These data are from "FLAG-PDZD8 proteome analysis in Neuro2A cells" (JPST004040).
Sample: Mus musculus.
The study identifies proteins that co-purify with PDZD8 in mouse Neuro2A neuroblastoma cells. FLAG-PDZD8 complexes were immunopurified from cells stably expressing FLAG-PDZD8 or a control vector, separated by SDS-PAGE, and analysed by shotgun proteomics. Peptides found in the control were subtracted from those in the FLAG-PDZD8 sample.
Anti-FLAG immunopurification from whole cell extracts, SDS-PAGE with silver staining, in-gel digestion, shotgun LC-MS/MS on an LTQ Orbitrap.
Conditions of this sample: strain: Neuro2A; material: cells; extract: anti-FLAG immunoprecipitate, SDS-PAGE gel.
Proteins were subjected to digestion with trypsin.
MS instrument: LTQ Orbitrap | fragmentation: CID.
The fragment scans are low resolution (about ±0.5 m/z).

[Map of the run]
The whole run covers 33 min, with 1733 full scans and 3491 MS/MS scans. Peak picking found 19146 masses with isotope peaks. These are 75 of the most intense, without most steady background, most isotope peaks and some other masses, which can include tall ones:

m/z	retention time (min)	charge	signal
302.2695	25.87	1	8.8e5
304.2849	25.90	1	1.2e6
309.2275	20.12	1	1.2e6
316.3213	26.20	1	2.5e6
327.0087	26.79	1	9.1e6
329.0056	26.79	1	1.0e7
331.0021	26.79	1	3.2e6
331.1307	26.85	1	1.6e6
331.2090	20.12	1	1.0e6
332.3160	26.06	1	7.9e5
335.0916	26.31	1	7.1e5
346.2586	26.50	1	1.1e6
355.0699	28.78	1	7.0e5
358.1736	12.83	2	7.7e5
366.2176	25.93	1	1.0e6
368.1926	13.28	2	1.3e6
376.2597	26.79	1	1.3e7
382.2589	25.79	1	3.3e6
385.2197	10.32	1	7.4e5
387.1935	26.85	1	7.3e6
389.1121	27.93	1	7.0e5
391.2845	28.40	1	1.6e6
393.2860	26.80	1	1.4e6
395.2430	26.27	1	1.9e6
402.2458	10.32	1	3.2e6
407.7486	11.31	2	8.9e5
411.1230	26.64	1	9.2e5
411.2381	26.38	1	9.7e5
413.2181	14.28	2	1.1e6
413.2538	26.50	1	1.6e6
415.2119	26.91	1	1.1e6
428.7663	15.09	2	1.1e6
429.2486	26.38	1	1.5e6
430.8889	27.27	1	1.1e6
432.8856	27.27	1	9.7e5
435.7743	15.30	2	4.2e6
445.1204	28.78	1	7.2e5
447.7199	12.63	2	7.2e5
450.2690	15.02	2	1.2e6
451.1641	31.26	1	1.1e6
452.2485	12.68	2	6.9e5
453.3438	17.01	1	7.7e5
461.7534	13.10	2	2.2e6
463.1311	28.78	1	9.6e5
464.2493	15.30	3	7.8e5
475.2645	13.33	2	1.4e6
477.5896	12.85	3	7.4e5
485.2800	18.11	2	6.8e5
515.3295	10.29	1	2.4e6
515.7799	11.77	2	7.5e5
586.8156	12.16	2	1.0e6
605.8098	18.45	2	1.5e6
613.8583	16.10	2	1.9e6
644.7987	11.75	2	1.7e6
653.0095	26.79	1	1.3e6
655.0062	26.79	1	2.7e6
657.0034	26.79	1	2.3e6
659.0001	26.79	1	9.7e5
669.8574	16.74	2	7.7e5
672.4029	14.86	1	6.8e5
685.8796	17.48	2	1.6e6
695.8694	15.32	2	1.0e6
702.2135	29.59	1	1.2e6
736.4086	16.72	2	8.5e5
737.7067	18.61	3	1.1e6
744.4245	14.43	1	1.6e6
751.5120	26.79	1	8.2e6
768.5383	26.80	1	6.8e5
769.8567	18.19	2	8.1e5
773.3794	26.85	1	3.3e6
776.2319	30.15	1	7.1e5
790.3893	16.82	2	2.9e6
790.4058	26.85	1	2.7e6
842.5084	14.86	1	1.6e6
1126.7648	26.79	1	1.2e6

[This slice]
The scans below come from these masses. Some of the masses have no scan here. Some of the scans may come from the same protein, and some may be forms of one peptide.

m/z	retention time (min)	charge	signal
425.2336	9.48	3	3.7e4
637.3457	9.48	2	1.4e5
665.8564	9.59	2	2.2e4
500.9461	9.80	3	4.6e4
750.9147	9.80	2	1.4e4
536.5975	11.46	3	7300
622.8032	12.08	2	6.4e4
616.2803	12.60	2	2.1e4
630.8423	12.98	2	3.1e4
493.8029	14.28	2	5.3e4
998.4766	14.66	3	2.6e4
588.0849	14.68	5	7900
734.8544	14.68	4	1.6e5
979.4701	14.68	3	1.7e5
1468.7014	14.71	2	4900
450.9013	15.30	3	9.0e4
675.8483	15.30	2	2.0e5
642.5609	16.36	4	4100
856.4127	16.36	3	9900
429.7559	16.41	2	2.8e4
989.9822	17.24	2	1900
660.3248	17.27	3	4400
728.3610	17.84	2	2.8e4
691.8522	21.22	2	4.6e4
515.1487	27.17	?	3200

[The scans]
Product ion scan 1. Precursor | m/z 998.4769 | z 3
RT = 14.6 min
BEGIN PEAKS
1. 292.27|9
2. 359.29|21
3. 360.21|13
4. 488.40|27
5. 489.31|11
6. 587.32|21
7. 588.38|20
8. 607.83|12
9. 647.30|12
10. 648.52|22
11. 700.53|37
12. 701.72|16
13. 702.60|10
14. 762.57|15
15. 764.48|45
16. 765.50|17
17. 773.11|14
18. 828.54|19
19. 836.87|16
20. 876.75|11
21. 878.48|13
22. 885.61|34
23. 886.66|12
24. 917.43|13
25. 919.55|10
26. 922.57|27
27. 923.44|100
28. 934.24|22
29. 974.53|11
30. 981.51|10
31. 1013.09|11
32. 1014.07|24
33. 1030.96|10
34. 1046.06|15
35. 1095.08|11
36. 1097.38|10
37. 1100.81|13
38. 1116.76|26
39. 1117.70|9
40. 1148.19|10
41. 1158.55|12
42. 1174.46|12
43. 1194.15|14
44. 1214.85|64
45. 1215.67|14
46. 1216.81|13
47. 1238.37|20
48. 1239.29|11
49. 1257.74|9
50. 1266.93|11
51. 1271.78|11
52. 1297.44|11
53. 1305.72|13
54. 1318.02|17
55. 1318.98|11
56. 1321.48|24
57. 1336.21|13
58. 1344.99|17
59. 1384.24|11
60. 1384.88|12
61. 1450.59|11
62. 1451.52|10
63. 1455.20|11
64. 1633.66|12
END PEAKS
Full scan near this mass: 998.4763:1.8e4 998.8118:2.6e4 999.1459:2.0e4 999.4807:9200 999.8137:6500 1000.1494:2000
Candidate sequences:
1. [Carbamidomethyl]-LNPHKDNDGASDEAEEGGSQGKLVEALR (70%)
2. other (30%)
Protein: Protein phosphatase 1B (Ppm1b, Q99NF7), if the peptide is right
Marked peaks:
BEGIN PEAKS
1. 292.27|9 none
2. 359.29|21 y3
3. 360.21|13 none
4. 488.40|27 y4
5. 489.31|11 y4 M+1
6. 587.32|21 y5
7. 588.38|20 none
8. 607.83|12 none
9. 647.30|12 b5
10. 648.52|22 none
11. 700.53|37 y6
12. 701.72|16 y6 M+1
13. 702.60|10 none
14. 762.57|15 b6
15. 764.48|45 none
16. 765.50|17 none
17. 773.11|14 none
18. 828.54|19 y7
19. 836.87|16 y16^2
20. 876.75|11 none
21. 878.48|13 none
22. 885.61|34 y8
23. 886.66|12 y8 M+1
24. 917.43|13 none
25. 919.55|10 none
26. 922.57|27 none
27. 923.44|100 none
28. 934.24|22 none
29. 974.53|11 b8-NH3
30. 981.51|10 none
31. 1013.09|11 none
32. 1014.07|24 none
33. 1030.96|10 none
34. 1046.06|15 b20-H2O^2
35. 1095.08|11 none
36. 1097.38|10 none
37. 1100.81|13 y10
38. 1116.76|26 y22^2
39. 1117.70|9 none
40. 1148.19|10 none
41. 1158.55|12 none
42. 1174.46|12 y23^2
43. 1194.15|14 none
44. 1214.85|64 y12
45. 1215.67|14 y12 M+1
46. 1216.81|13 none
47. 1238.37|20 y24^2
48. 1239.29|11 none
49. 1257.74|9 none
50. 1266.93|11 none
51. 1271.78|11 none
52. 1297.44|11 none
53. 1305.72|13 none
54. 1318.02|17 b25^2
55. 1318.98|11 none
56. 1321.48|24 b12
57. 1336.21|13 none
58. 1344.99|17 none
59. 1384.24|11 none
60. 1384.88|12 none
61. 1450.59|11 b13
62. 1451.52|10 b13 M+1
63. 1455.20|11 none
64. 1633.66|12 none
END PEAKS

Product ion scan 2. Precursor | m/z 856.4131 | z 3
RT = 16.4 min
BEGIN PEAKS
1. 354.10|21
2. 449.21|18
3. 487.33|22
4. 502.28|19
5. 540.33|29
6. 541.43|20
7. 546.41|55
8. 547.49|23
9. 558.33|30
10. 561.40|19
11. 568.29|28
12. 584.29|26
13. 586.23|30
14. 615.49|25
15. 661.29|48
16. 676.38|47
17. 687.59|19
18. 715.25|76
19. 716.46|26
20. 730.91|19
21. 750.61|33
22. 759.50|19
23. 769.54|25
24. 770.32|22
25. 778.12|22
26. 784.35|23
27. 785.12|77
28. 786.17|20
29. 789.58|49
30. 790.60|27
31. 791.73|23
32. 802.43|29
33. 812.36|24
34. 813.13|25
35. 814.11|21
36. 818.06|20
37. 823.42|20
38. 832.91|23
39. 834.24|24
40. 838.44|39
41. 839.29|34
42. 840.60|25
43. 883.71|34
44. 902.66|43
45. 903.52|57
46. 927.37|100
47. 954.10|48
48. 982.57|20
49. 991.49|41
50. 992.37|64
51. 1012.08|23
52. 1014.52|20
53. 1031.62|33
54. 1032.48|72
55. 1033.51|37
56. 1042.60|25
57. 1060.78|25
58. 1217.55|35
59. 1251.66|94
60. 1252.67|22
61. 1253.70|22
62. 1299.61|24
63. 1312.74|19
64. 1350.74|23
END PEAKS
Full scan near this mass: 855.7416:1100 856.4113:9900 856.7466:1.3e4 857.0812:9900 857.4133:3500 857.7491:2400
Candidate sequences:
1. VDSFHESTEGKVGYELKDEIER (99%)
Protein: U4/U6 small nuclear ribonucleoprotein Prp31 (Prpf31, Q8CCF0)
Marked peaks:
BEGIN PEAKS
1. 354.10|21 none
2. 449.21|18 b4
3. 487.33|22 none
4. 502.28|19 none
5. 540.33|29 none
6. 541.43|20 none
7. 546.41|55 y4
8. 547.49|23 y4 M+1
9. 558.33|30 none
10. 561.40|19 none
11. 568.29|28 b5-H2O
12. 584.29|26 none
13. 586.23|30 b5
14. 615.49|25 none
15. 661.29|48 y5
16. 676.38|47 none
17. 687.59|19 b13^2
18. 715.25|76 b6
19. 716.46|26 none
20. 730.91|19 none
21. 750.61|33 none
22. 759.50|19 none
23. 769.54|25 none
24. 770.32|22 none
25. 778.12|22 none
26. 784.35|23 b7-H2O
27. 785.12|77 y20^3
28. 786.17|20 none
29. 789.58|49 y6
30. 790.60|27 y6 M+1
31. 791.73|23 none
32. 802.43|29 b7
33. 812.36|24 none
34. 813.13|25 none
35. 814.11|21 none
36. 818.06|20 none
37. 823.42|20 none
38. 832.91|23 y14^2
39. 834.24|24 none
40. 838.44|39 none
41. 839.29|34 none
42. 840.60|25 none
43. 883.71|34 y15^2
44. 902.66|43 y7
45. 903.52|57 b8
46. 927.37|100 y16^2
47. 954.10|48 b17^2
48. 982.57|20 none
49. 991.49|41 y17^2
50. 992.37|64 none
51. 1012.08|23 none
52. 1014.52|20 b9-H2O or y8-NH3
53. 1031.62|33 y8
54. 1032.48|72 b9
55. 1033.51|37 b9 M+1
56. 1042.60|25 none
57. 1060.78|25 none
58. 1217.55|35 b11
59. 1251.66|94 y10
60. 1252.67|22 y10 M+1
61. 1253.70|22 none
62. 1299.61|24 none
63. 1312.74|19 none
64. 1350.74|23 y11
END PEAKS

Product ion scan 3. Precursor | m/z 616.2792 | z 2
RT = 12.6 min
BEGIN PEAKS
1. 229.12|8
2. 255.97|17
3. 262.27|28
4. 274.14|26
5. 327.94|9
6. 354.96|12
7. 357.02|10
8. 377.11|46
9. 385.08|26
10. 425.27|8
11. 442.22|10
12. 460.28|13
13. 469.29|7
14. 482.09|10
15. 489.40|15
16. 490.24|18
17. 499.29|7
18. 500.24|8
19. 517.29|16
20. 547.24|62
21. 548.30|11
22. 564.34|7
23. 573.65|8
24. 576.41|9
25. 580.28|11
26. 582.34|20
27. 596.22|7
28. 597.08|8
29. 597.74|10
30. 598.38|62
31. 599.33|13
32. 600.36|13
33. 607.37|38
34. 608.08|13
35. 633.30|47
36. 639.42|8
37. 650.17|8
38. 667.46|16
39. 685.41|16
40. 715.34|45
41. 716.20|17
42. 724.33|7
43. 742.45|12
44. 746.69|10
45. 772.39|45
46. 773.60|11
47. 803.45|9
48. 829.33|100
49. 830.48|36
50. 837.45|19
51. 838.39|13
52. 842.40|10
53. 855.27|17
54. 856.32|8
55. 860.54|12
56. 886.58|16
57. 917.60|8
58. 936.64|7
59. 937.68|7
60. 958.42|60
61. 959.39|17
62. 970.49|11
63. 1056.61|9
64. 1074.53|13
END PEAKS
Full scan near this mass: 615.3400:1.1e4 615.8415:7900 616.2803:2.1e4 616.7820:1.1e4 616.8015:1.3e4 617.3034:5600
Candidate sequences:
1. [Carbamidomethyl]-DTEGGPAGLDSR (60%)
2. other (40%)
Protein: Protein phosphatase 1B (Ppm1b, Q99NF7), if the peptide is right
Marked peaks:
BEGIN PEAKS
1. 229.12|8 none
2. 255.97|17 b2-H2O
3. 262.27|28 y2
4. 274.14|26 b2
5. 327.94|9 none
6. 354.96|12 none
7. 357.02|10 none
8. 377.11|46 y3
9. 385.08|26 b3-H2O
10. 425.27|8 none
11. 442.22|10 b4-H2O
12. 460.28|13 b4
13. 469.29|7 none
14. 482.09|10 none
15. 489.40|15 none
16. 490.24|18 y4
17. 499.29|7 b5-H2O
18. 500.24|8 none
19. 517.29|16 b5
20. 547.24|62 y5
21. 548.30|11 y5 M+1
22. 564.34|7 none
23. 573.65|8 none
24. 576.41|9 none
25. 580.28|11 none
26. 582.34|20 none
27. 596.22|7 b6-H2O
28. 597.08|8 none
29. 597.74|10 none
30. 598.38|62 none
31. 599.33|13 none
32. 600.36|13 y6-H2O
33. 607.37|38 precursor-H2O^2
34. 608.08|13 none
35. 633.30|47 none
36. 639.42|8 none
37. 650.17|8 none
38. 667.46|16 none
39. 685.41|16 b7
40. 715.34|45 y7
41. 716.20|17 y7 M+1
42. 724.33|7 b8-H2O
43. 742.45|12 b8
44. 746.69|10 none
45. 772.39|45 y8
46. 773.60|11 none
47. 803.45|9 none
48. 829.33|100 y9
49. 830.48|36 y9 M+1
50. 837.45|19 b9-H2O
51. 838.39|13 b9-H2O M+1
52. 842.40|10 none
53. 855.27|17 b9
54. 856.32|8 b9 M+1
55. 860.54|12 none
56. 886.58|16 none
57. 917.60|8 none
58. 936.64|7 none
59. 937.68|7 none
60. 958.42|60 y10
61. 959.39|17 y10 M+1
62. 970.49|11 b10
63. 1056.61|9 none
64. 1074.53|13 none
END PEAKS

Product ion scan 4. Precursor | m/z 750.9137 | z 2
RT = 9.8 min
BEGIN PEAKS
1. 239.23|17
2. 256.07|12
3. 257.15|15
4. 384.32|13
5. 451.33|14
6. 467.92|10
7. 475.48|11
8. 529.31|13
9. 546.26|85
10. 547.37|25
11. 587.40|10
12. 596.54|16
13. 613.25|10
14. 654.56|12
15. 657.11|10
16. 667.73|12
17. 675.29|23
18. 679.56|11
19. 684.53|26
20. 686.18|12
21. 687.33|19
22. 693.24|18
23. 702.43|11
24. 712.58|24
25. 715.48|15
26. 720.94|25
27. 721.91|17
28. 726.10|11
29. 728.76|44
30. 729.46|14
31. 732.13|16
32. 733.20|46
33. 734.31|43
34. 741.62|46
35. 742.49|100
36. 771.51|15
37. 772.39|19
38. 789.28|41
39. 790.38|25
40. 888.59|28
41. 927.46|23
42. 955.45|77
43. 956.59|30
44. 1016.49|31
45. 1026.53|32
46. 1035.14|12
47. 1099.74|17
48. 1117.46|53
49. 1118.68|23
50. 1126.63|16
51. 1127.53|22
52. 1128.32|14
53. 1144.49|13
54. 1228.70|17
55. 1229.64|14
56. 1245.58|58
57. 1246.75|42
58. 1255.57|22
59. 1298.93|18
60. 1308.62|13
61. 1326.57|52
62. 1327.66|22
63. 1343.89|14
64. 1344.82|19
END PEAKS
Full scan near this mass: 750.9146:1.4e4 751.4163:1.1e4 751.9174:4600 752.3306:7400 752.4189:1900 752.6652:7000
Candidate sequences:
1. VRQTQVNEATKAR (99%)
Protein: U4/U6 small nuclear ribonucleoprotein Prp31 (Prpf31, Q8CCF0)
Marked peaks:
BEGIN PEAKS
1. 239.23|17 b2-NH3
2. 256.07|12 b2
3. 257.15|15 none
4. 384.32|13 b3
5. 451.33|14 none
6. 467.92|10 none
7. 475.48|11 none
8. 529.31|13 y5-NH3
9. 546.26|85 y5
10. 547.37|25 y5 M+1
11. 587.40|10 none
12. 596.54|16 none
13. 613.25|10 b5
14. 654.56|12 none
15. 657.11|10 none
16. 667.73|12 none
17. 675.29|23 y6
18. 679.56|11 none
19. 684.53|26 none
20. 686.18|12 none
21. 687.33|19 none
22. 693.24|18 none
23. 702.43|11 none
24. 712.58|24 none
25. 715.48|15 none
26. 720.94|25 none
27. 721.91|17 none
28. 726.10|11 none
29. 728.76|44 none
30. 729.46|14 none
31. 732.13|16 none
32. 733.20|46 none
33. 734.31|43 none
34. 741.62|46 precursor-H2O^2
35. 742.49|100 none
36. 771.51|15 none
37. 772.39|19 y7-NH3
38. 789.28|41 y7
39. 790.38|25 y7 M+1
40. 888.59|28 y8
41. 927.46|23 none
42. 955.45|77 b8
43. 956.59|30 b8 M+1
44. 1016.49|31 y9
45. 1026.53|32 b9
46. 1035.14|12 none
47. 1099.74|17 none
48. 1117.46|53 y10
49. 1118.68|23 none
50. 1126.63|16 none
51. 1127.53|22 b10
52. 1128.32|14 none
53. 1144.49|13 none
54. 1228.70|17 none
55. 1229.64|14 none
56. 1245.58|58 y11
57. 1246.75|42 y11 M+1
58. 1255.57|22 b11
59. 1298.93|18 none
60. 1308.62|13 b12-H2O
61. 1326.57|52 b12
62. 1327.66|22 b12 M+1
63. 1343.89|14 none
64. 1344.82|19 none
END PEAKS

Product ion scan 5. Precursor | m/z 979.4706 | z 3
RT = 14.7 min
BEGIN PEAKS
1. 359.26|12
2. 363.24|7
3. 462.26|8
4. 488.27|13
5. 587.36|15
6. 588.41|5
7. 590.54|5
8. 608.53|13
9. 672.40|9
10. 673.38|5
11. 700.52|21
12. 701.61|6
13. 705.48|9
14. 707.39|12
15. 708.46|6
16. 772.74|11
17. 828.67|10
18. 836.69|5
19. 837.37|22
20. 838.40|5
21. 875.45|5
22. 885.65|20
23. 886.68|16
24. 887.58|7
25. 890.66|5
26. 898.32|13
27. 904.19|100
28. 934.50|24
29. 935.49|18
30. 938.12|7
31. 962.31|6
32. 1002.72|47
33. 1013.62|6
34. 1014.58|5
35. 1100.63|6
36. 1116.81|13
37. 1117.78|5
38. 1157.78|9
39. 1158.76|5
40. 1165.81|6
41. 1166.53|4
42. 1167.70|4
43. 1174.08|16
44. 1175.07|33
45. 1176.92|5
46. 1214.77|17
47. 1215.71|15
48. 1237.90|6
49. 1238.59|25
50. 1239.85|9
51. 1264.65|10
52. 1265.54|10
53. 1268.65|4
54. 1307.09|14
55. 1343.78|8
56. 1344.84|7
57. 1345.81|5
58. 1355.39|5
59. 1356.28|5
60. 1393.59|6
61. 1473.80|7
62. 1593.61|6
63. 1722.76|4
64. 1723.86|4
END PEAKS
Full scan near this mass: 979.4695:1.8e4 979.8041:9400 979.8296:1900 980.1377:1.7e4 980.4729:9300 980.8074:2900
Candidate sequences:
1. LNPHKDNDGASDEAEEGGSQGKLVEALR (99%)
Protein: Protein phosphatase 1B (Ppm1b, Q99NF7)
Marked peaks:
BEGIN PEAKS
1. 359.26|12 y3
2. 363.24|7 none
3. 462.26|8 b4
4. 488.27|13 y4
5. 587.36|15 y5
6. 588.41|5 y5 M+1
7. 590.54|5 b5
8. 608.53|13 none
9. 672.40|9 y13^2
10. 673.38|5 none
11. 700.52|21 y6
12. 701.61|6 y6 M+1
13. 705.48|9 b6
14. 707.39|12 none
15. 708.46|6 none
16. 772.74|11 y15^2
17. 828.67|10 y7
18. 836.69|5 none
19. 837.37|22 y16^2
20. 838.40|5 none
21. 875.45|5 none
22. 885.65|20 y8
23. 886.68|16 none
24. 887.58|7 none
25. 890.66|5 b17^2
26. 898.32|13 none
27. 904.19|100 y26^3
28. 934.50|24 b8
29. 935.49|18 b8 M+1
30. 938.12|7 y18^2
31. 962.31|6 none
32. 1002.72|47 none
33. 1013.62|6 y9
34. 1014.58|5 none
35. 1100.63|6 y10
36. 1116.81|13 y22^2
37. 1117.78|5 none
38. 1157.78|9 y11
39. 1158.76|5 y11 M+1
40. 1165.81|6 none
41. 1166.53|4 none
42. 1167.70|4 none
43. 1174.08|16 y23^2
44. 1175.07|33 b23^2
45. 1176.92|5 none
46. 1214.77|17 y12
47. 1215.71|15 y12 M+1
48. 1237.90|6 none
49. 1238.59|25 none
50. 1239.85|9 none
51. 1264.65|10 b12
52. 1265.54|10 none
53. 1268.65|4 none
54. 1307.09|14 y25^2
55. 1343.78|8 y13
56. 1344.84|7 y13 M+1
57. 1345.81|5 none
58. 1355.39|5 y26^2
59. 1356.28|5 none
60. 1393.59|6 b13
61. 1473.80|7 none
62. 1593.61|6 b15
63. 1722.76|4 b16
64. 1723.86|4 b16 M+1
END PEAKS

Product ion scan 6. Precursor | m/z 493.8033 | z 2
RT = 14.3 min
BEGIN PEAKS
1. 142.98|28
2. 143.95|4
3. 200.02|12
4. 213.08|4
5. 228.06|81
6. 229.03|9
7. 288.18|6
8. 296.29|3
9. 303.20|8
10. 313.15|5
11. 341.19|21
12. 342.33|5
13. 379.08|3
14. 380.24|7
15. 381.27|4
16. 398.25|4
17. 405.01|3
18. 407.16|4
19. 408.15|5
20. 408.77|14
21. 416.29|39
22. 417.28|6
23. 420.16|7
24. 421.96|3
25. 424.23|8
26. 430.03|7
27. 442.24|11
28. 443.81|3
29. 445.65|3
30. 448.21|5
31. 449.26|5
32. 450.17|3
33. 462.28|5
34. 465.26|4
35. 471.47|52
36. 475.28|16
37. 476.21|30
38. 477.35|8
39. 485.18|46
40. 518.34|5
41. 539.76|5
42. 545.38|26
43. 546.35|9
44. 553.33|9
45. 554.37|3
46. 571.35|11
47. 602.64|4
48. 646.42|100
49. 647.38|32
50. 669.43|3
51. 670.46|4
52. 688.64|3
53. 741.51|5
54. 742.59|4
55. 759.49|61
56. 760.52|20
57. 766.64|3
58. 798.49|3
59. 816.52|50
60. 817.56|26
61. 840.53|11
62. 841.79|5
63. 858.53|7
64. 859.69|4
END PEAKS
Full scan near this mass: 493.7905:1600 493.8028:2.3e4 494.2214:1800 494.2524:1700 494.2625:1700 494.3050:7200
Candidate sequences:
1. [Carbamidomethyl]-LGLTEIRK (85%)
2. other (15%)
Protein: U4/U6 small nuclear ribonucleoprotein Prp31 (Prpf31, Q8CCF0)
Marked peaks:
BEGIN PEAKS
1. 142.98|28 none
2. 143.95|4 none
3. 200.02|12 a2
4. 213.08|4 none
5. 228.06|81 b2
6. 229.03|9 none
7. 288.18|6 none
8. 296.29|3 none
9. 303.20|8 y2
10. 313.15|5 a3
11. 341.19|21 b3
12. 342.33|5 none
13. 379.08|3 none
14. 380.24|7 y6^2
15. 381.27|4 none
16. 398.25|4 none
17. 405.01|3 none
18. 407.16|4 none
19. 408.15|5 none
20. 408.77|14 y7^2
21. 416.29|39 y3
22. 417.28|6 y3 M+1
23. 420.16|7 none
24. 421.96|3 none
25. 424.23|8 b4-H2O
26. 430.03|7 none
27. 442.24|11 b4
28. 443.81|3 none
29. 445.65|3 none
30. 448.21|5 none
31. 449.26|5 none
32. 450.17|3 none
33. 462.28|5 none
34. 465.26|4 none
35. 471.47|52 none
36. 475.28|16 none
37. 476.21|30 none
38. 477.35|8 none
39. 485.18|46 precursor-H2O^2
40. 518.34|5 none
41. 539.76|5 none
42. 545.38|26 y4
43. 546.35|9 y4 M+1
44. 553.33|9 b5-H2O
45. 554.37|3 b5-H2O M+1
46. 571.35|11 b5
47. 602.64|4 none
48. 646.42|100 y5
49. 647.38|32 y5 M+1
50. 669.43|3 none
51. 670.46|4 none
52. 688.64|3 none
53. 741.51|5 y6-H2O
54. 742.59|4 none
55. 759.49|61 y6
56. 760.52|20 y6 M+1
57. 766.64|3 none
58. 798.49|3 y7-H2O
59. 816.52|50 y7
60. 817.56|26 y7 M+1
61. 840.53|11 b7
62. 841.79|5 none
63. 858.53|7 none
64. 859.69|4 none
END PEAKS

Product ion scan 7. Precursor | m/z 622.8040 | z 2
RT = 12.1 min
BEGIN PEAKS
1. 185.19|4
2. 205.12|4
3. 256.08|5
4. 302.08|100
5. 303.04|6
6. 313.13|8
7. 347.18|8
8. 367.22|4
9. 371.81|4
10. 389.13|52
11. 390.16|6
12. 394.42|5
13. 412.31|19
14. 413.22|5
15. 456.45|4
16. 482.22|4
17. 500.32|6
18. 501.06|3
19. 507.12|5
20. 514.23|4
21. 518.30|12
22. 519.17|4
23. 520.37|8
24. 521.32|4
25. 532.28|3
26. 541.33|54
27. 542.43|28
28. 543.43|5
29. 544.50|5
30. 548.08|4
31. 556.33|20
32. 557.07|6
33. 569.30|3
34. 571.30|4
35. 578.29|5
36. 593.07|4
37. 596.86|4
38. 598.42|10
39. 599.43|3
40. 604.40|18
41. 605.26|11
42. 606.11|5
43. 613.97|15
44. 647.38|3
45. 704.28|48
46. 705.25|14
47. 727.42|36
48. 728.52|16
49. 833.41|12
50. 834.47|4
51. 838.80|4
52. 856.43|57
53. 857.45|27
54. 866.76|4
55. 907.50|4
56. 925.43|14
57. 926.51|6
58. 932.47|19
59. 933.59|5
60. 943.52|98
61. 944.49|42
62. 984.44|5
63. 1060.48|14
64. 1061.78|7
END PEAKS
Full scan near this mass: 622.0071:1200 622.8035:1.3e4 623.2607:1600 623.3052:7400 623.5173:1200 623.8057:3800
Candidate sequences:
1. LAKVEGEESPAD (99%)
Protein: Protein phosphatase 1B (Ppm1b, Q99NF7)
Marked peaks:
BEGIN PEAKS
1. 185.19|4 b2
2. 205.12|4 y2
3. 256.08|5 none
4. 302.08|100 y3
5. 303.04|6 none
6. 313.13|8 b3
7. 347.18|8 none
8. 367.22|4 none
9. 371.81|4 none
10. 389.13|52 y4
11. 390.16|6 y4 M+1
12. 394.42|5 b4-H2O
13. 412.31|19 b4
14. 413.22|5 b4 M+1
15. 456.45|4 none
16. 482.22|4 none
17. 500.32|6 none
18. 501.06|3 none
19. 507.12|5 none
20. 514.23|4 none
21. 518.30|12 y5
22. 519.17|4 y5 M+1
23. 520.37|8 none
24. 521.32|4 none
25. 532.28|3 none
26. 541.33|54 b5
27. 542.43|28 none
28. 543.43|5 none
29. 544.50|5 none
30. 548.08|4 none
31. 556.33|20 b11^2
32. 557.07|6 none
33. 569.30|3 none
34. 571.30|4 none
35. 578.29|5 none
36. 593.07|4 none
37. 596.86|4 none
38. 598.42|10 b6
39. 599.43|3 b6 M+1
40. 604.40|18 none
41. 605.26|11 none
42. 606.11|5 none
43. 613.97|15 precursor-H2O^2
44. 647.38|3 y6
45. 704.28|48 y7
46. 705.25|14 y7 M+1
47. 727.42|36 b7
48. 728.52|16 b7 M+1
49. 833.41|12 y8
50. 834.47|4 y8 M+1
51. 838.80|4 none
52. 856.43|57 b8
53. 857.45|27 b8 M+1
54. 866.76|4 none
55. 907.50|4 none
56. 925.43|14 b9-H2O
57. 926.51|6 none
58. 932.47|19 y9
59. 933.59|5 y9 M+1
60. 943.52|98 b9
61. 944.49|42 b9 M+1
62. 984.44|5 none
63. 1060.48|14 y10
64. 1061.78|7 none
END PEAKS

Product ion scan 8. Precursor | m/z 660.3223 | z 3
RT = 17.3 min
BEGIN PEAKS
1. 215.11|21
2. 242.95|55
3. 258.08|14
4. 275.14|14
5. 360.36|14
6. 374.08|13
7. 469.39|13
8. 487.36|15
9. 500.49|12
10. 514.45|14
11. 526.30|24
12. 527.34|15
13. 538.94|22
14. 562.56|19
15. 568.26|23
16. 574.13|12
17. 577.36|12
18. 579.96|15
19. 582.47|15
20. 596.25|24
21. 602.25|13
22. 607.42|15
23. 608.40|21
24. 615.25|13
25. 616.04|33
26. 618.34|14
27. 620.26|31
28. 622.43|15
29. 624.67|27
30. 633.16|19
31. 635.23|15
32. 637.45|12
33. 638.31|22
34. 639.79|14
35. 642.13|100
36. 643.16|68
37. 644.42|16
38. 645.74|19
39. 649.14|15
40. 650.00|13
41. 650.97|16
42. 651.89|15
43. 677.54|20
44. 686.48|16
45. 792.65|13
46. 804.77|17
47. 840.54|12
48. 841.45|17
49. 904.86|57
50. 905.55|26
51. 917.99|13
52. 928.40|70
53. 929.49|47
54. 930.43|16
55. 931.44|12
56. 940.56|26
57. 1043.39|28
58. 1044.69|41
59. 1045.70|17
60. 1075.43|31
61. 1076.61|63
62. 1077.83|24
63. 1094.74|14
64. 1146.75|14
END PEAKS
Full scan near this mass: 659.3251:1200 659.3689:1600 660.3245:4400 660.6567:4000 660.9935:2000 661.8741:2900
Candidate sequences:
1. VAEANQKYFSSM[Oxidation]AEFLK (95%)
Protein: U4/U6 small nuclear ribonucleoprotein Prp31 (Prpf31, Q8CCF0)
Marked peaks:
BEGIN PEAKS
1. 215.11|21 none
2. 242.95|55 none
3. 258.08|14 none
4. 275.14|14 none
5. 360.36|14 none
6. 374.08|13 none
7. 469.39|13 none
8. 487.36|15 none
9. 500.49|12 none
10. 514.45|14 none
11. 526.30|24 b9^2
12. 527.34|15 none
13. 538.94|22 none
14. 562.56|19 none
15. 568.26|23 none
16. 574.13|12 none
17. 577.36|12 none
18. 579.96|15 none
19. 582.47|15 none
20. 596.25|24 b6-NH3
21. 602.25|13 none
22. 607.42|15 y5
23. 608.40|21 none
24. 615.25|13 none
25. 616.04|33 none
26. 618.34|14 none
27. 620.26|31 y10^2
28. 622.43|15 none
29. 624.67|27 none
30. 633.16|19 none
31. 635.23|15 none
32. 637.45|12 none
33. 638.31|22 none
34. 639.79|14 none
35. 642.13|100 none
36. 643.16|68 none
37. 644.42|16 none
38. 645.74|19 none
39. 649.14|15 none
40. 650.00|13 none
41. 650.97|16 none
42. 651.89|15 none
43. 677.54|20 none
44. 686.48|16 none
45. 792.65|13 none
46. 804.77|17 y13^2
47. 840.54|12 y14^2
48. 841.45|17 y7
49. 904.86|57 y15^2
50. 905.55|26 none
51. 917.99|13 none
52. 928.40|70 y8
53. 929.49|47 y8 M+1
54. 930.43|16 none
55. 931.44|12 none
56. 940.56|26 y16^2
57. 1043.39|28 none
58. 1044.69|41 none
59. 1045.70|17 none
60. 1075.43|31 y9
61. 1076.61|63 none
62. 1077.83|24 none
63. 1094.74|14 none
64. 1146.75|14 none
END PEAKS

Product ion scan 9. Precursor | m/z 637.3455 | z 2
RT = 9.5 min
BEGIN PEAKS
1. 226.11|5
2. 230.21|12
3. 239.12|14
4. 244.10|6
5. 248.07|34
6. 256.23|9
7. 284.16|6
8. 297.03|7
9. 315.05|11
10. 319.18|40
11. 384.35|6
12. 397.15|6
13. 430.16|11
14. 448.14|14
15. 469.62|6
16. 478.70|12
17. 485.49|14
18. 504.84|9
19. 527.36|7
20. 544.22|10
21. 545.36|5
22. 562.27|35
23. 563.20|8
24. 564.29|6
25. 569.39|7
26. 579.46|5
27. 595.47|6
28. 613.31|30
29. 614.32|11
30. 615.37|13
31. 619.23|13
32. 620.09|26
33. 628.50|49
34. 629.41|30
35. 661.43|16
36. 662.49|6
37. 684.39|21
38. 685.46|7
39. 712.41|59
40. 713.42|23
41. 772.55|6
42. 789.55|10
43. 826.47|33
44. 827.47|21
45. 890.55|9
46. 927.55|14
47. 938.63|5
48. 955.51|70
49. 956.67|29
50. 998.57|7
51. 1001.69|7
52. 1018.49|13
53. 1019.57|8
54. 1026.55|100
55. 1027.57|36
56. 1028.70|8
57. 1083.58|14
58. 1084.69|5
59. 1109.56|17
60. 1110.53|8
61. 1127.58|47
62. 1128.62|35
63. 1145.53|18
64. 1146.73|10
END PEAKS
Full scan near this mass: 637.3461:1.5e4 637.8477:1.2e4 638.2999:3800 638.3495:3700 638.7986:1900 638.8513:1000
Against scan 4, this peptide measures about 227.14 Da lighter. Shared peaks include that scan's b2, b3, b5, b8, b9 and b10. Moved by the same mass: that scan's y5 to 319.18 (y3 here), y6 to 448.14 (y4 here), y7 to 562.27 (y5 here), y8 to 661.43 (y6 here), y9 to 789.55 (y7 here).
Candidate sequences:
1. VRQTQVNEATK (99%)
Protein: U4/U6 small nuclear ribonucleoprotein Prp31 (Prpf31, Q8CCF0)
Marked peaks:
BEGIN PEAKS
1. 226.11|5 none
2. 230.21|12 y2-H2O
3. 239.12|14 b2-NH3
4. 244.10|6 none
5. 248.07|34 y2
6. 256.23|9 b2
7. 284.16|6 none
8. 297.03|7 none
9. 315.05|11 none
10. 319.18|40 y3
11. 384.35|6 b3
12. 397.15|6 none
13. 430.16|11 y4-H2O
14. 448.14|14 y4
15. 469.62|6 none
16. 478.70|12 none
17. 485.49|14 none
18. 504.84|9 none
19. 527.36|7 none
20. 544.22|10 none
21. 545.36|5 none
22. 562.27|35 y5
23. 563.20|8 y5 M+1
24. 564.29|6 none
25. 569.39|7 none
26. 579.46|5 none
27. 595.47|6 b5-H2O
28. 613.31|30 b5
29. 614.32|11 b5 M+1
30. 615.37|13 none
31. 619.23|13 none
32. 620.09|26 none
33. 628.50|49 precursor-H2O^2
34. 629.41|30 none
35. 661.43|16 y6
36. 662.49|6 y6 M+1
37. 684.39|21 a6
38. 685.46|7 none
39. 712.41|59 b6
40. 713.42|23 b6 M+1
41. 772.55|6 none
42. 789.55|10 y7
43. 826.47|33 b7
44. 827.47|21 b7 M+1
45. 890.55|9 y8
46. 927.55|14 a8
47. 938.63|5 none
48. 955.51|70 b8
49. 956.67|29 b8 M+1
50. 998.57|7 a9
51. 1001.69|7 none
52. 1018.49|13 y9
53. 1019.57|8 y9 M+1
54. 1026.55|100 b9
55. 1027.57|36 b9 M+1
56. 1028.70|8 none
57. 1083.58|14 none
58. 1084.69|5 none
59. 1109.56|17 b10-H2O
60. 1110.53|8 none
61. 1127.58|47 b10
62. 1128.62|35 b10 M+1
63. 1145.53|18 none
64. 1146.73|10 none
END PEAKS

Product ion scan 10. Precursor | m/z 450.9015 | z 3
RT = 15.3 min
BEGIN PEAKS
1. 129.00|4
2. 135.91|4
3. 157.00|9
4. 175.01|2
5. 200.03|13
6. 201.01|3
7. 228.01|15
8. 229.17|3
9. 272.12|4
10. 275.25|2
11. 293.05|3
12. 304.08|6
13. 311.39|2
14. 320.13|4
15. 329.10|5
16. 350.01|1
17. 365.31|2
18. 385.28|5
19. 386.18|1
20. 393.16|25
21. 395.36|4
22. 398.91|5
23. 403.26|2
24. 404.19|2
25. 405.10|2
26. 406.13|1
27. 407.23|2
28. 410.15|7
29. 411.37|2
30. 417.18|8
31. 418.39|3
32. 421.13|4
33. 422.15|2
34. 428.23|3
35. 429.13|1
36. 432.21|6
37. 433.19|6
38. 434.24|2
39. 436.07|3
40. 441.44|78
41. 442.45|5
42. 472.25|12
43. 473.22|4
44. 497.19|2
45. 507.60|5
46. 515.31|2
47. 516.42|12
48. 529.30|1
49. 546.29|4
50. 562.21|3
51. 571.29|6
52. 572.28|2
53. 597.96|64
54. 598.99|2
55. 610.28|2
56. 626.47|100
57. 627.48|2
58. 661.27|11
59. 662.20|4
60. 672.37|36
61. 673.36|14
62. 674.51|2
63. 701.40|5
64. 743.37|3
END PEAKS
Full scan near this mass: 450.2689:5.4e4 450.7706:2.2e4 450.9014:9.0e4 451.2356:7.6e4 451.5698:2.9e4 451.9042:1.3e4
Candidate sequences:
1. VGYELKDEIER (99%)
Protein: U4/U6 small nuclear ribonucleoprotein Prp31 (Prpf31, Q8CCF0)
Marked peaks:
BEGIN PEAKS
1. 129.00|4 a2
2. 135.91|4 Imm-Y
3. 157.00|9 b2
4. 175.01|2 none
5. 200.03|13 none
6. 201.01|3 none
7. 228.01|15 none
8. 229.17|3 none
9. 272.12|4 none
10. 275.25|2 none
11. 293.05|3 none
12. 304.08|6 y2
13. 311.39|2 none
14. 320.13|4 b3
15. 329.10|5 none
16. 350.01|1 none
17. 365.31|2 none
18. 385.28|5 none
19. 386.18|1 none
20. 393.16|25 none
21. 395.36|4 y6^2
22. 398.91|5 none
23. 403.26|2 none
24. 404.19|2 none
25. 405.10|2 none
26. 406.13|1 none
27. 407.23|2 none
28. 410.15|7 none
29. 411.37|2 none
30. 417.18|8 y3
31. 418.39|3 none
32. 421.13|4 none
33. 422.15|2 none
34. 428.23|3 none
35. 429.13|1 none
36. 432.21|6 none
37. 433.19|6 none
38. 434.24|2 none
39. 436.07|3 none
40. 441.44|78 none
41. 442.45|5 none
42. 472.25|12 none
43. 473.22|4 none
44. 497.19|2 none
45. 507.60|5 none
46. 515.31|2 none
47. 516.42|12 y8^2
48. 529.30|1 none
49. 546.29|4 y4
50. 562.21|3 b5
51. 571.29|6 none
52. 572.28|2 none
53. 597.96|64 y9^2
54. 598.99|2 none
55. 610.28|2 none
56. 626.47|100 y10^2
57. 627.48|2 none
58. 661.27|11 y5
59. 662.20|4 y5 M+1
60. 672.37|36 b6-H2O
61. 673.36|14 b6-H2O M+1
62. 674.51|2 none
63. 701.40|5 none
64. 743.37|3 none
END PEAKS

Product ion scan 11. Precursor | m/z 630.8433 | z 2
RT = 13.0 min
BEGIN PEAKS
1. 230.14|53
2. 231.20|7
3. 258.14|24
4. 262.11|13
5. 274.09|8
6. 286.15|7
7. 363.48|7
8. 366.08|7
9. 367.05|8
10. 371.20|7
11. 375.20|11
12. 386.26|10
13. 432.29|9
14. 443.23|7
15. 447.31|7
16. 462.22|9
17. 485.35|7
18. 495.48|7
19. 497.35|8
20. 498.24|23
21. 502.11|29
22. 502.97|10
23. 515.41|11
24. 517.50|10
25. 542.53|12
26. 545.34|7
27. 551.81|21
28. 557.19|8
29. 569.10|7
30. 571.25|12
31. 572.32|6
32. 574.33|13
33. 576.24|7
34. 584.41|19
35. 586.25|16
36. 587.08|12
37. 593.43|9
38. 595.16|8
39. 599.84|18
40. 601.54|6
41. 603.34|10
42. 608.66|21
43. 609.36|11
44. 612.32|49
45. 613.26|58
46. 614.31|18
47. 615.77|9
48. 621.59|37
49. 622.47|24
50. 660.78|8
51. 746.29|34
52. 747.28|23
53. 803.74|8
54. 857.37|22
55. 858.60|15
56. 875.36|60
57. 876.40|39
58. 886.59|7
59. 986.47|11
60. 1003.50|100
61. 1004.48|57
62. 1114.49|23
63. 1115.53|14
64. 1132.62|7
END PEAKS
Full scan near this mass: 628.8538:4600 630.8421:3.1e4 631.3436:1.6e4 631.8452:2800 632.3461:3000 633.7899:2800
Candidate sequences:
1. [Carbamidomethyl]-TVKELGNSLDK (85%)
2. other (15%)
Protein: U4/U6 small nuclear ribonucleoprotein Prp31 (Prpf31, Q8CCF0)
Marked peaks:
BEGIN PEAKS
1. 230.14|53 a2
2. 231.20|7 none
3. 258.14|24 b2
4. 262.11|13 y2
5. 274.09|8 none
6. 286.15|7 none
7. 363.48|7 none
8. 366.08|7 none
9. 367.05|8 none
10. 371.20|7 none
11. 375.20|11 y3
12. 386.26|10 b3
13. 432.29|9 none
14. 443.23|7 none
15. 447.31|7 none
16. 462.22|9 y4
17. 485.35|7 none
18. 495.48|7 none
19. 497.35|8 none
20. 498.24|23 b4-NH3
21. 502.11|29 y9^2
22. 502.97|10 none
23. 515.41|11 none
24. 517.50|10 none
25. 542.53|12 none
26. 545.34|7 none
27. 551.81|21 y10^2
28. 557.19|8 none
29. 569.10|7 none
30. 571.25|12 none
31. 572.32|6 none
32. 574.33|13 none
33. 576.24|7 y5
34. 584.41|19 none
35. 586.25|16 none
36. 587.08|12 none
37. 593.43|9 none
38. 595.16|8 none
39. 599.84|18 none
40. 601.54|6 none
41. 603.34|10 none
42. 608.66|21 none
43. 609.36|11 none
44. 612.32|49 none
45. 613.26|58 none
46. 614.31|18 none
47. 615.77|9 none
48. 621.59|37 precursor-H2O^2
49. 622.47|24 none
50. 660.78|8 none
51. 746.29|34 y7
52. 747.28|23 none
53. 803.74|8 none
54. 857.37|22 y8-H2O
55. 858.60|15 none
56. 875.36|60 y8
57. 876.40|39 y8 M+1
58. 886.59|7 none
59. 986.47|11 y9-NH3
60. 1003.50|100 y9
61. 1004.48|57 y9 M+1
62. 1114.49|23 b10
63. 1115.53|14 b10 M+1
64. 1132.62|7 none
END PEAKS

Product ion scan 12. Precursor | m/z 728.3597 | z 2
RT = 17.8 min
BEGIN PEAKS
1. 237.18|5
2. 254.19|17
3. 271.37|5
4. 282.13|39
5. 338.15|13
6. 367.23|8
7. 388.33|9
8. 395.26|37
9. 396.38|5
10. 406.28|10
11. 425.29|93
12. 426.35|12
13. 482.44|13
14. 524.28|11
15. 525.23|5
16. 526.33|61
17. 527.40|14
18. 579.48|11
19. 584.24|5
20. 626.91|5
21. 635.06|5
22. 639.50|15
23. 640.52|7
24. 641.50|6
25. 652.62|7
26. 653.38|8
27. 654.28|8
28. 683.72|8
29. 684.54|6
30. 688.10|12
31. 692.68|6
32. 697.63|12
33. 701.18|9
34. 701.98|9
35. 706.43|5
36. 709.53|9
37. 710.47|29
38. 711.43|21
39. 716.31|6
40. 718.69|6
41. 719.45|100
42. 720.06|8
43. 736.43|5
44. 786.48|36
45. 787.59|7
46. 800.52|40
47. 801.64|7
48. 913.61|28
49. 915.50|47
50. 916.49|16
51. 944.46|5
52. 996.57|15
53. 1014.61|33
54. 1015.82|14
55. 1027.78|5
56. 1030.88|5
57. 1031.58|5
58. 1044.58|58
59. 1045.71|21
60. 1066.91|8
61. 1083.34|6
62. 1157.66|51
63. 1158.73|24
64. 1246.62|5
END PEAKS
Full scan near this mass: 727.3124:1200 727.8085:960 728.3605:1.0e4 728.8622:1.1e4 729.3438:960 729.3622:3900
Candidate sequences: no reliable match

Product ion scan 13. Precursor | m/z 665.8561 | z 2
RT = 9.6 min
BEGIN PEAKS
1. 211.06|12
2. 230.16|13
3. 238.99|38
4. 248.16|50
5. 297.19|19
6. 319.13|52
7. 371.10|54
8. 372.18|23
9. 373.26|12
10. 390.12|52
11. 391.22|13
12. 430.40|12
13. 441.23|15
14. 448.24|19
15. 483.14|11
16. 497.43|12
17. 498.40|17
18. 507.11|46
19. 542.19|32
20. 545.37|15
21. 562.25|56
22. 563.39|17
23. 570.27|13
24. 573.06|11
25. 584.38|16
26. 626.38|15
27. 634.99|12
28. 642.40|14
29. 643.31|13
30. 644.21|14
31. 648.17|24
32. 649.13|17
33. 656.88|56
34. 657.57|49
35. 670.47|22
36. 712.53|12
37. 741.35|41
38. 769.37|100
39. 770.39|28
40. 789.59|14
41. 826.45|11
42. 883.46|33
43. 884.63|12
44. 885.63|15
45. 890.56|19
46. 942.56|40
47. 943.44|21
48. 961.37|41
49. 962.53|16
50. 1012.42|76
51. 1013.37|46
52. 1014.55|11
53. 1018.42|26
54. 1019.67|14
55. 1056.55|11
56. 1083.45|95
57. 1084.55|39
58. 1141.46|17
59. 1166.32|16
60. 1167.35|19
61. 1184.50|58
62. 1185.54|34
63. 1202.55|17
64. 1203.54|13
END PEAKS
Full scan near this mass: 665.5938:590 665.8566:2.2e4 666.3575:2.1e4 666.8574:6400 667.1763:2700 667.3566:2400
Compared with scan 9, this peptide measures about 57.02 Da heavier. Recurring here: scan 9's y2, y3, y4, y5 and y9. Moved by the same mass: that scan's b3 to 441.23, b6 to 769.37, b7 to 883.46, b8 to 1012.42, b9 to 1083.45.
Candidate sequences:
1. [Carbamidomethyl]-VRQTQVNEATK (65%)
2. other (35%)
Protein: U4/U6 small nuclear ribonucleoprotein Prp31 (Prpf31, Q8CCF0), if the peptide is right
Marked peaks:
BEGIN PEAKS
1. 211.06|12 none
2. 230.16|13 none
3. 238.99|38 none
4. 248.16|50 y2
5. 297.19|19 none
6. 319.13|52 y3
7. 371.10|54 none
8. 372.18|23 none
9. 373.26|12 none
10. 390.12|52 none
11. 391.22|13 none
12. 430.40|12 none
13. 441.23|15 b3
14. 448.24|19 y4
15. 483.14|11 none
16. 497.43|12 none
17. 498.40|17 none
18. 507.11|46 none
19. 542.19|32 b4
20. 545.37|15 none
21. 562.25|56 y5
22. 563.39|17 y5 M+1
23. 570.27|13 none
24. 573.06|11 none
25. 584.38|16 none
26. 626.38|15 none
27. 634.99|12 none
28. 642.40|14 none
29. 643.31|13 none
30. 644.21|14 y6-NH3
31. 648.17|24 none
32. 649.13|17 none
33. 656.88|56 precursor-H2O^2
34. 657.57|49 none
35. 670.47|22 none
36. 712.53|12 none
37. 741.35|41 none
38. 769.37|100 b6
39. 770.39|28 b6 M+1
40. 789.59|14 none
41. 826.45|11 none
42. 883.46|33 b7
43. 884.63|12 b7 M+1
44. 885.63|15 none
45. 890.56|19 none
46. 942.56|40 none
47. 943.44|21 none
48. 961.37|41 none
49. 962.53|16 none
50. 1012.42|76 b8
51. 1013.37|46 b8 M+1
52. 1014.55|11 none
53. 1018.42|26 y9
54. 1019.67|14 none
55. 1056.55|11 none
56. 1083.45|95 b9
57. 1084.55|39 b9 M+1
58. 1141.46|17 none
59. 1166.32|16 none
60. 1167.35|19 none
61. 1184.50|58 b10
62. 1185.54|34 b10 M+1
63. 1202.55|17 none
64. 1203.54|13 none
END PEAKS

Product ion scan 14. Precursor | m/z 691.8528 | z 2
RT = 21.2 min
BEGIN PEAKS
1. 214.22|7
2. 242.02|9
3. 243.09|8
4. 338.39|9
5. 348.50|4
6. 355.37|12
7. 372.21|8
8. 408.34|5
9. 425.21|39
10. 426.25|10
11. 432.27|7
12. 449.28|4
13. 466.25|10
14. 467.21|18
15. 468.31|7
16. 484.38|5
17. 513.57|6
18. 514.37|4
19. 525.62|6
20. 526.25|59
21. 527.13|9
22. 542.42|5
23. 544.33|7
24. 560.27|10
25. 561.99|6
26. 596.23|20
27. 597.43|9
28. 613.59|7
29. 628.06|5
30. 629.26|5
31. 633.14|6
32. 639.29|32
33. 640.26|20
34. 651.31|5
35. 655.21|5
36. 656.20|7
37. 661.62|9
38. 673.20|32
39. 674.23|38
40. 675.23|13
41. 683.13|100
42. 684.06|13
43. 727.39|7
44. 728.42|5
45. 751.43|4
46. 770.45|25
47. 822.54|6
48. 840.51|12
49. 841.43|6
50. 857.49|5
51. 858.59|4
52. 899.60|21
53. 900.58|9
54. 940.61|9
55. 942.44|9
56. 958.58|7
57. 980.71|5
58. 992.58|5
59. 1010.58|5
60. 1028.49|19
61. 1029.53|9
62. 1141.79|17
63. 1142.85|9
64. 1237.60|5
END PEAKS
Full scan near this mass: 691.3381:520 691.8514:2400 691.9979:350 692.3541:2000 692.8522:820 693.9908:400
Candidate sequences:
1. QLLEEMLTSYR (99%)
Protein: Protein phosphatase 1B (Ppm1b, Q99NF7)
Marked peaks:
BEGIN PEAKS
1. 214.22|7 a2
2. 242.02|9 b2
3. 243.09|8 none
4. 338.39|9 y2 or b3-NH3
5. 348.50|4 none
6. 355.37|12 b3
7. 372.21|8 none
8. 408.34|5 y3-NH3
9. 425.21|39 y3
10. 426.25|10 y3 M+1
11. 432.27|7 none
12. 449.28|4 none
13. 466.25|10 b4-H2O
14. 467.21|18 b4-NH3
15. 468.31|7 b4-NH3 M+1
16. 484.38|5 b4
17. 513.57|6 none
18. 514.37|4 none
19. 525.62|6 none
20. 526.25|59 y4
21. 527.13|9 y4 M+1
22. 542.42|5 none
23. 544.33|7 none
24. 560.27|10 none
25. 561.99|6 none
26. 596.23|20 b5-NH3
27. 597.43|9 b5-NH3 M+1
28. 613.59|7 none
29. 628.06|5 y10^2
30. 629.26|5 none
31. 633.14|6 none
32. 639.29|32 y5
33. 640.26|20 none
34. 651.31|5 none
35. 655.21|5 none
36. 656.20|7 none
37. 661.62|9 none
38. 673.20|32 none
39. 674.23|38 none
40. 675.23|13 none
41. 683.13|100 precursor-H2O^2
42. 684.06|13 none
43. 727.39|7 b6-NH3
44. 728.42|5 none
45. 751.43|4 none
46. 770.45|25 y6
47. 822.54|6 none
48. 840.51|12 b7-NH3
49. 841.43|6 b7-NH3 M+1
50. 857.49|5 b7
51. 858.59|4 none
52. 899.60|21 y7
53. 900.58|9 y7 M+1
54. 940.61|9 b8-H2O
55. 942.44|9 none
56. 958.58|7 b8
57. 980.71|5 none
58. 992.58|5 none
59. 1010.58|5 y8-H2O
60. 1028.49|19 y8
61. 1029.53|9 y8 M+1
62. 1141.79|17 y9
63. 1142.85|9 y9 M+1
64. 1237.60|5 y10-NH3
END PEAKS

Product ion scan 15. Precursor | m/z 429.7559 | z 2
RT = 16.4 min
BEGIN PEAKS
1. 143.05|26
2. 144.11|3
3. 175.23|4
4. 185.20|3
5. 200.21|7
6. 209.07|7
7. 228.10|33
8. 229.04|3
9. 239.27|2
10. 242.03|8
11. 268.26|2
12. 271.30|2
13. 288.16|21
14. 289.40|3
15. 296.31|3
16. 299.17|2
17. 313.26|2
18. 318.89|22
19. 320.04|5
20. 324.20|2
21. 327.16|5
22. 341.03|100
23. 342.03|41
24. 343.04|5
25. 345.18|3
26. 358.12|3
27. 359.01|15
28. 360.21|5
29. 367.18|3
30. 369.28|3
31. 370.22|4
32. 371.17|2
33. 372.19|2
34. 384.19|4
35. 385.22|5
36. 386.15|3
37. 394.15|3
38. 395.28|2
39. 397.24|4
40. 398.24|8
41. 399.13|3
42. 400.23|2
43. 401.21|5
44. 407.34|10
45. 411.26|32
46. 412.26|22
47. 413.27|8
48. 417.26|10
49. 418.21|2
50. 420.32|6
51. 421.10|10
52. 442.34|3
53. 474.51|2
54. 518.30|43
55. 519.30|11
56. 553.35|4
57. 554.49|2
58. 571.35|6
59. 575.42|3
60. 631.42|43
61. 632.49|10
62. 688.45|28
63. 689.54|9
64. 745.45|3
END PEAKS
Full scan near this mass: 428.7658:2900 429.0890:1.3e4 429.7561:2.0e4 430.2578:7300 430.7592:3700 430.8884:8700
Against scan 6, this peptide measures about 128.09 Da lighter. The peaks in common include that scan's b2, b3, b4 and b5. Moved by the same mass: scan 6's y2 to 175.23 (y1 here), y3 to 288.16 (y2 here), y4 to 417.26 (y3 here), y5 to 518.30 (y4 here), y6 to 631.42 (y5 here).
Candidate sequences:
1. [Carbamidomethyl]-LGLTEIR (90%)
Protein: U4/U6 small nuclear ribonucleoprotein Prp31 (Prpf31, Q8CCF0)
Marked peaks:
BEGIN PEAKS
1. 143.05|26 a1
2. 144.11|3 none
3. 175.23|4 y1
4. 185.20|3 none
5. 200.21|7 a2
6. 209.07|7 none
7. 228.10|33 b2
8. 229.04|3 none
9. 239.27|2 none
10. 242.03|8 none
11. 268.26|2 none
12. 271.30|2 none
13. 288.16|21 y2
14. 289.40|3 none
15. 296.31|3 none
16. 299.17|2 none
17. 313.26|2 a3
18. 318.89|22 none
19. 320.04|5 none
20. 324.20|2 none
21. 327.16|5 none
22. 341.03|100 b3
23. 342.03|41 none
24. 343.04|5 none
25. 345.18|3 none
26. 358.12|3 none
27. 359.01|15 none
28. 360.21|5 none
29. 367.18|3 none
30. 369.28|3 none
31. 370.22|4 none
32. 371.17|2 none
33. 372.19|2 none
34. 384.19|4 none
35. 385.22|5 none
36. 386.15|3 none
37. 394.15|3 none
38. 395.28|2 none
39. 397.24|4 none
40. 398.24|8 none
41. 399.13|3 none
42. 400.23|2 none
43. 401.21|5 none
44. 407.34|10 none
45. 411.26|32 none
46. 412.26|22 none
47. 413.27|8 none
48. 417.26|10 y3
49. 418.21|2 y3 M+1
50. 420.32|6 none
51. 421.10|10 precursor-H2O^2
52. 442.34|3 b4
53. 474.51|2 none
54. 518.30|43 y4
55. 519.30|11 y4 M+1
56. 553.35|4 b5-H2O
57. 554.49|2 none
58. 571.35|6 b5
59. 575.42|3 none
60. 631.42|43 y5
61. 632.49|10 y5 M+1
62. 688.45|28 y6
63. 689.54|9 y6 M+1
64. 745.45|3 none
END PEAKS

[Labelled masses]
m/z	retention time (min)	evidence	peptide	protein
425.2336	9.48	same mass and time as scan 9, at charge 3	VRQTQVNEATK	Prpf31
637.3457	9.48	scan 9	VRQTQVNEATK	Prpf31
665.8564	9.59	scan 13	[Carbamidomethyl]-VRQTQVNEATK (uncertain)	Prpf31, if the peptide is right
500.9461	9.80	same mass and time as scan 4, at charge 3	VRQTQVNEATKAR	Prpf31
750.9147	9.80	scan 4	VRQTQVNEATKAR	Prpf31
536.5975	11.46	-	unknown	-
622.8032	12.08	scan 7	LAKVEGEESPAD	Ppm1b
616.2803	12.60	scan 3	[Carbamidomethyl]-DTEGGPAGLDSR (uncertain)	Ppm1b, if the peptide is right
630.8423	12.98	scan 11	[Carbamidomethyl]-TVKELGNSLDK	Prpf31
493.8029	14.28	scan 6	[Carbamidomethyl]-LGLTEIRK	Prpf31
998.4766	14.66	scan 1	[Carbamidomethyl]-LNPHKDNDGASDEAEEGGSQGKLVEALR (uncertain)	Ppm1b, if the peptide is right
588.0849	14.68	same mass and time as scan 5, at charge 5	LNPHKDNDGASDEAEEGGSQGKLVEALR	Ppm1b
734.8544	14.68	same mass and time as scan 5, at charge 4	LNPHKDNDGASDEAEEGGSQGKLVEALR	Ppm1b
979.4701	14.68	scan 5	LNPHKDNDGASDEAEEGGSQGKLVEALR	Ppm1b
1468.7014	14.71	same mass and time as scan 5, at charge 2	LNPHKDNDGASDEAEEGGSQGKLVEALR	Ppm1b
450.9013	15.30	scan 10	VGYELKDEIER	Prpf31
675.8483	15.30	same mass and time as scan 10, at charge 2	VGYELKDEIER	Prpf31
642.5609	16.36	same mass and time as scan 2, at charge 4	VDSFHESTEGKVGYELKDEIER	Prpf31
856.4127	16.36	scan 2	VDSFHESTEGKVGYELKDEIER	Prpf31
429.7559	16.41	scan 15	[Carbamidomethyl]-LGLTEIR	Prpf31
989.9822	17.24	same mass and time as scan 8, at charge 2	VAEANQKYFSSM[Oxidation]AEFLK	Prpf31
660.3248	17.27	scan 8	VAEANQKYFSSM[Oxidation]AEFLK	Prpf31
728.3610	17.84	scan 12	unknown	-
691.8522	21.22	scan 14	QLLEEMLTSYR	Ppm1b
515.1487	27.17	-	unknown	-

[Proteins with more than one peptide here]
- Scans 2, 4, 6, 8, 9, 10, 11 and 15: 8 peptides of U4/U6 small nuclear ribonucleoprotein Prp31 (Prpf31, Q8CCF0). These scans cover residues 138-148, 305-326, 366-373, 407-419 and 472-488 of its 499 residues. Scan 13 may belong here too.
- Scans 5, 7 and 14: 3 peptides of Protein phosphatase 1B (Ppm1b, Q99NF7). These scans cover residues 370-397 and 409-431 of its 477 residues. Scans 1 and 3 may belong here too.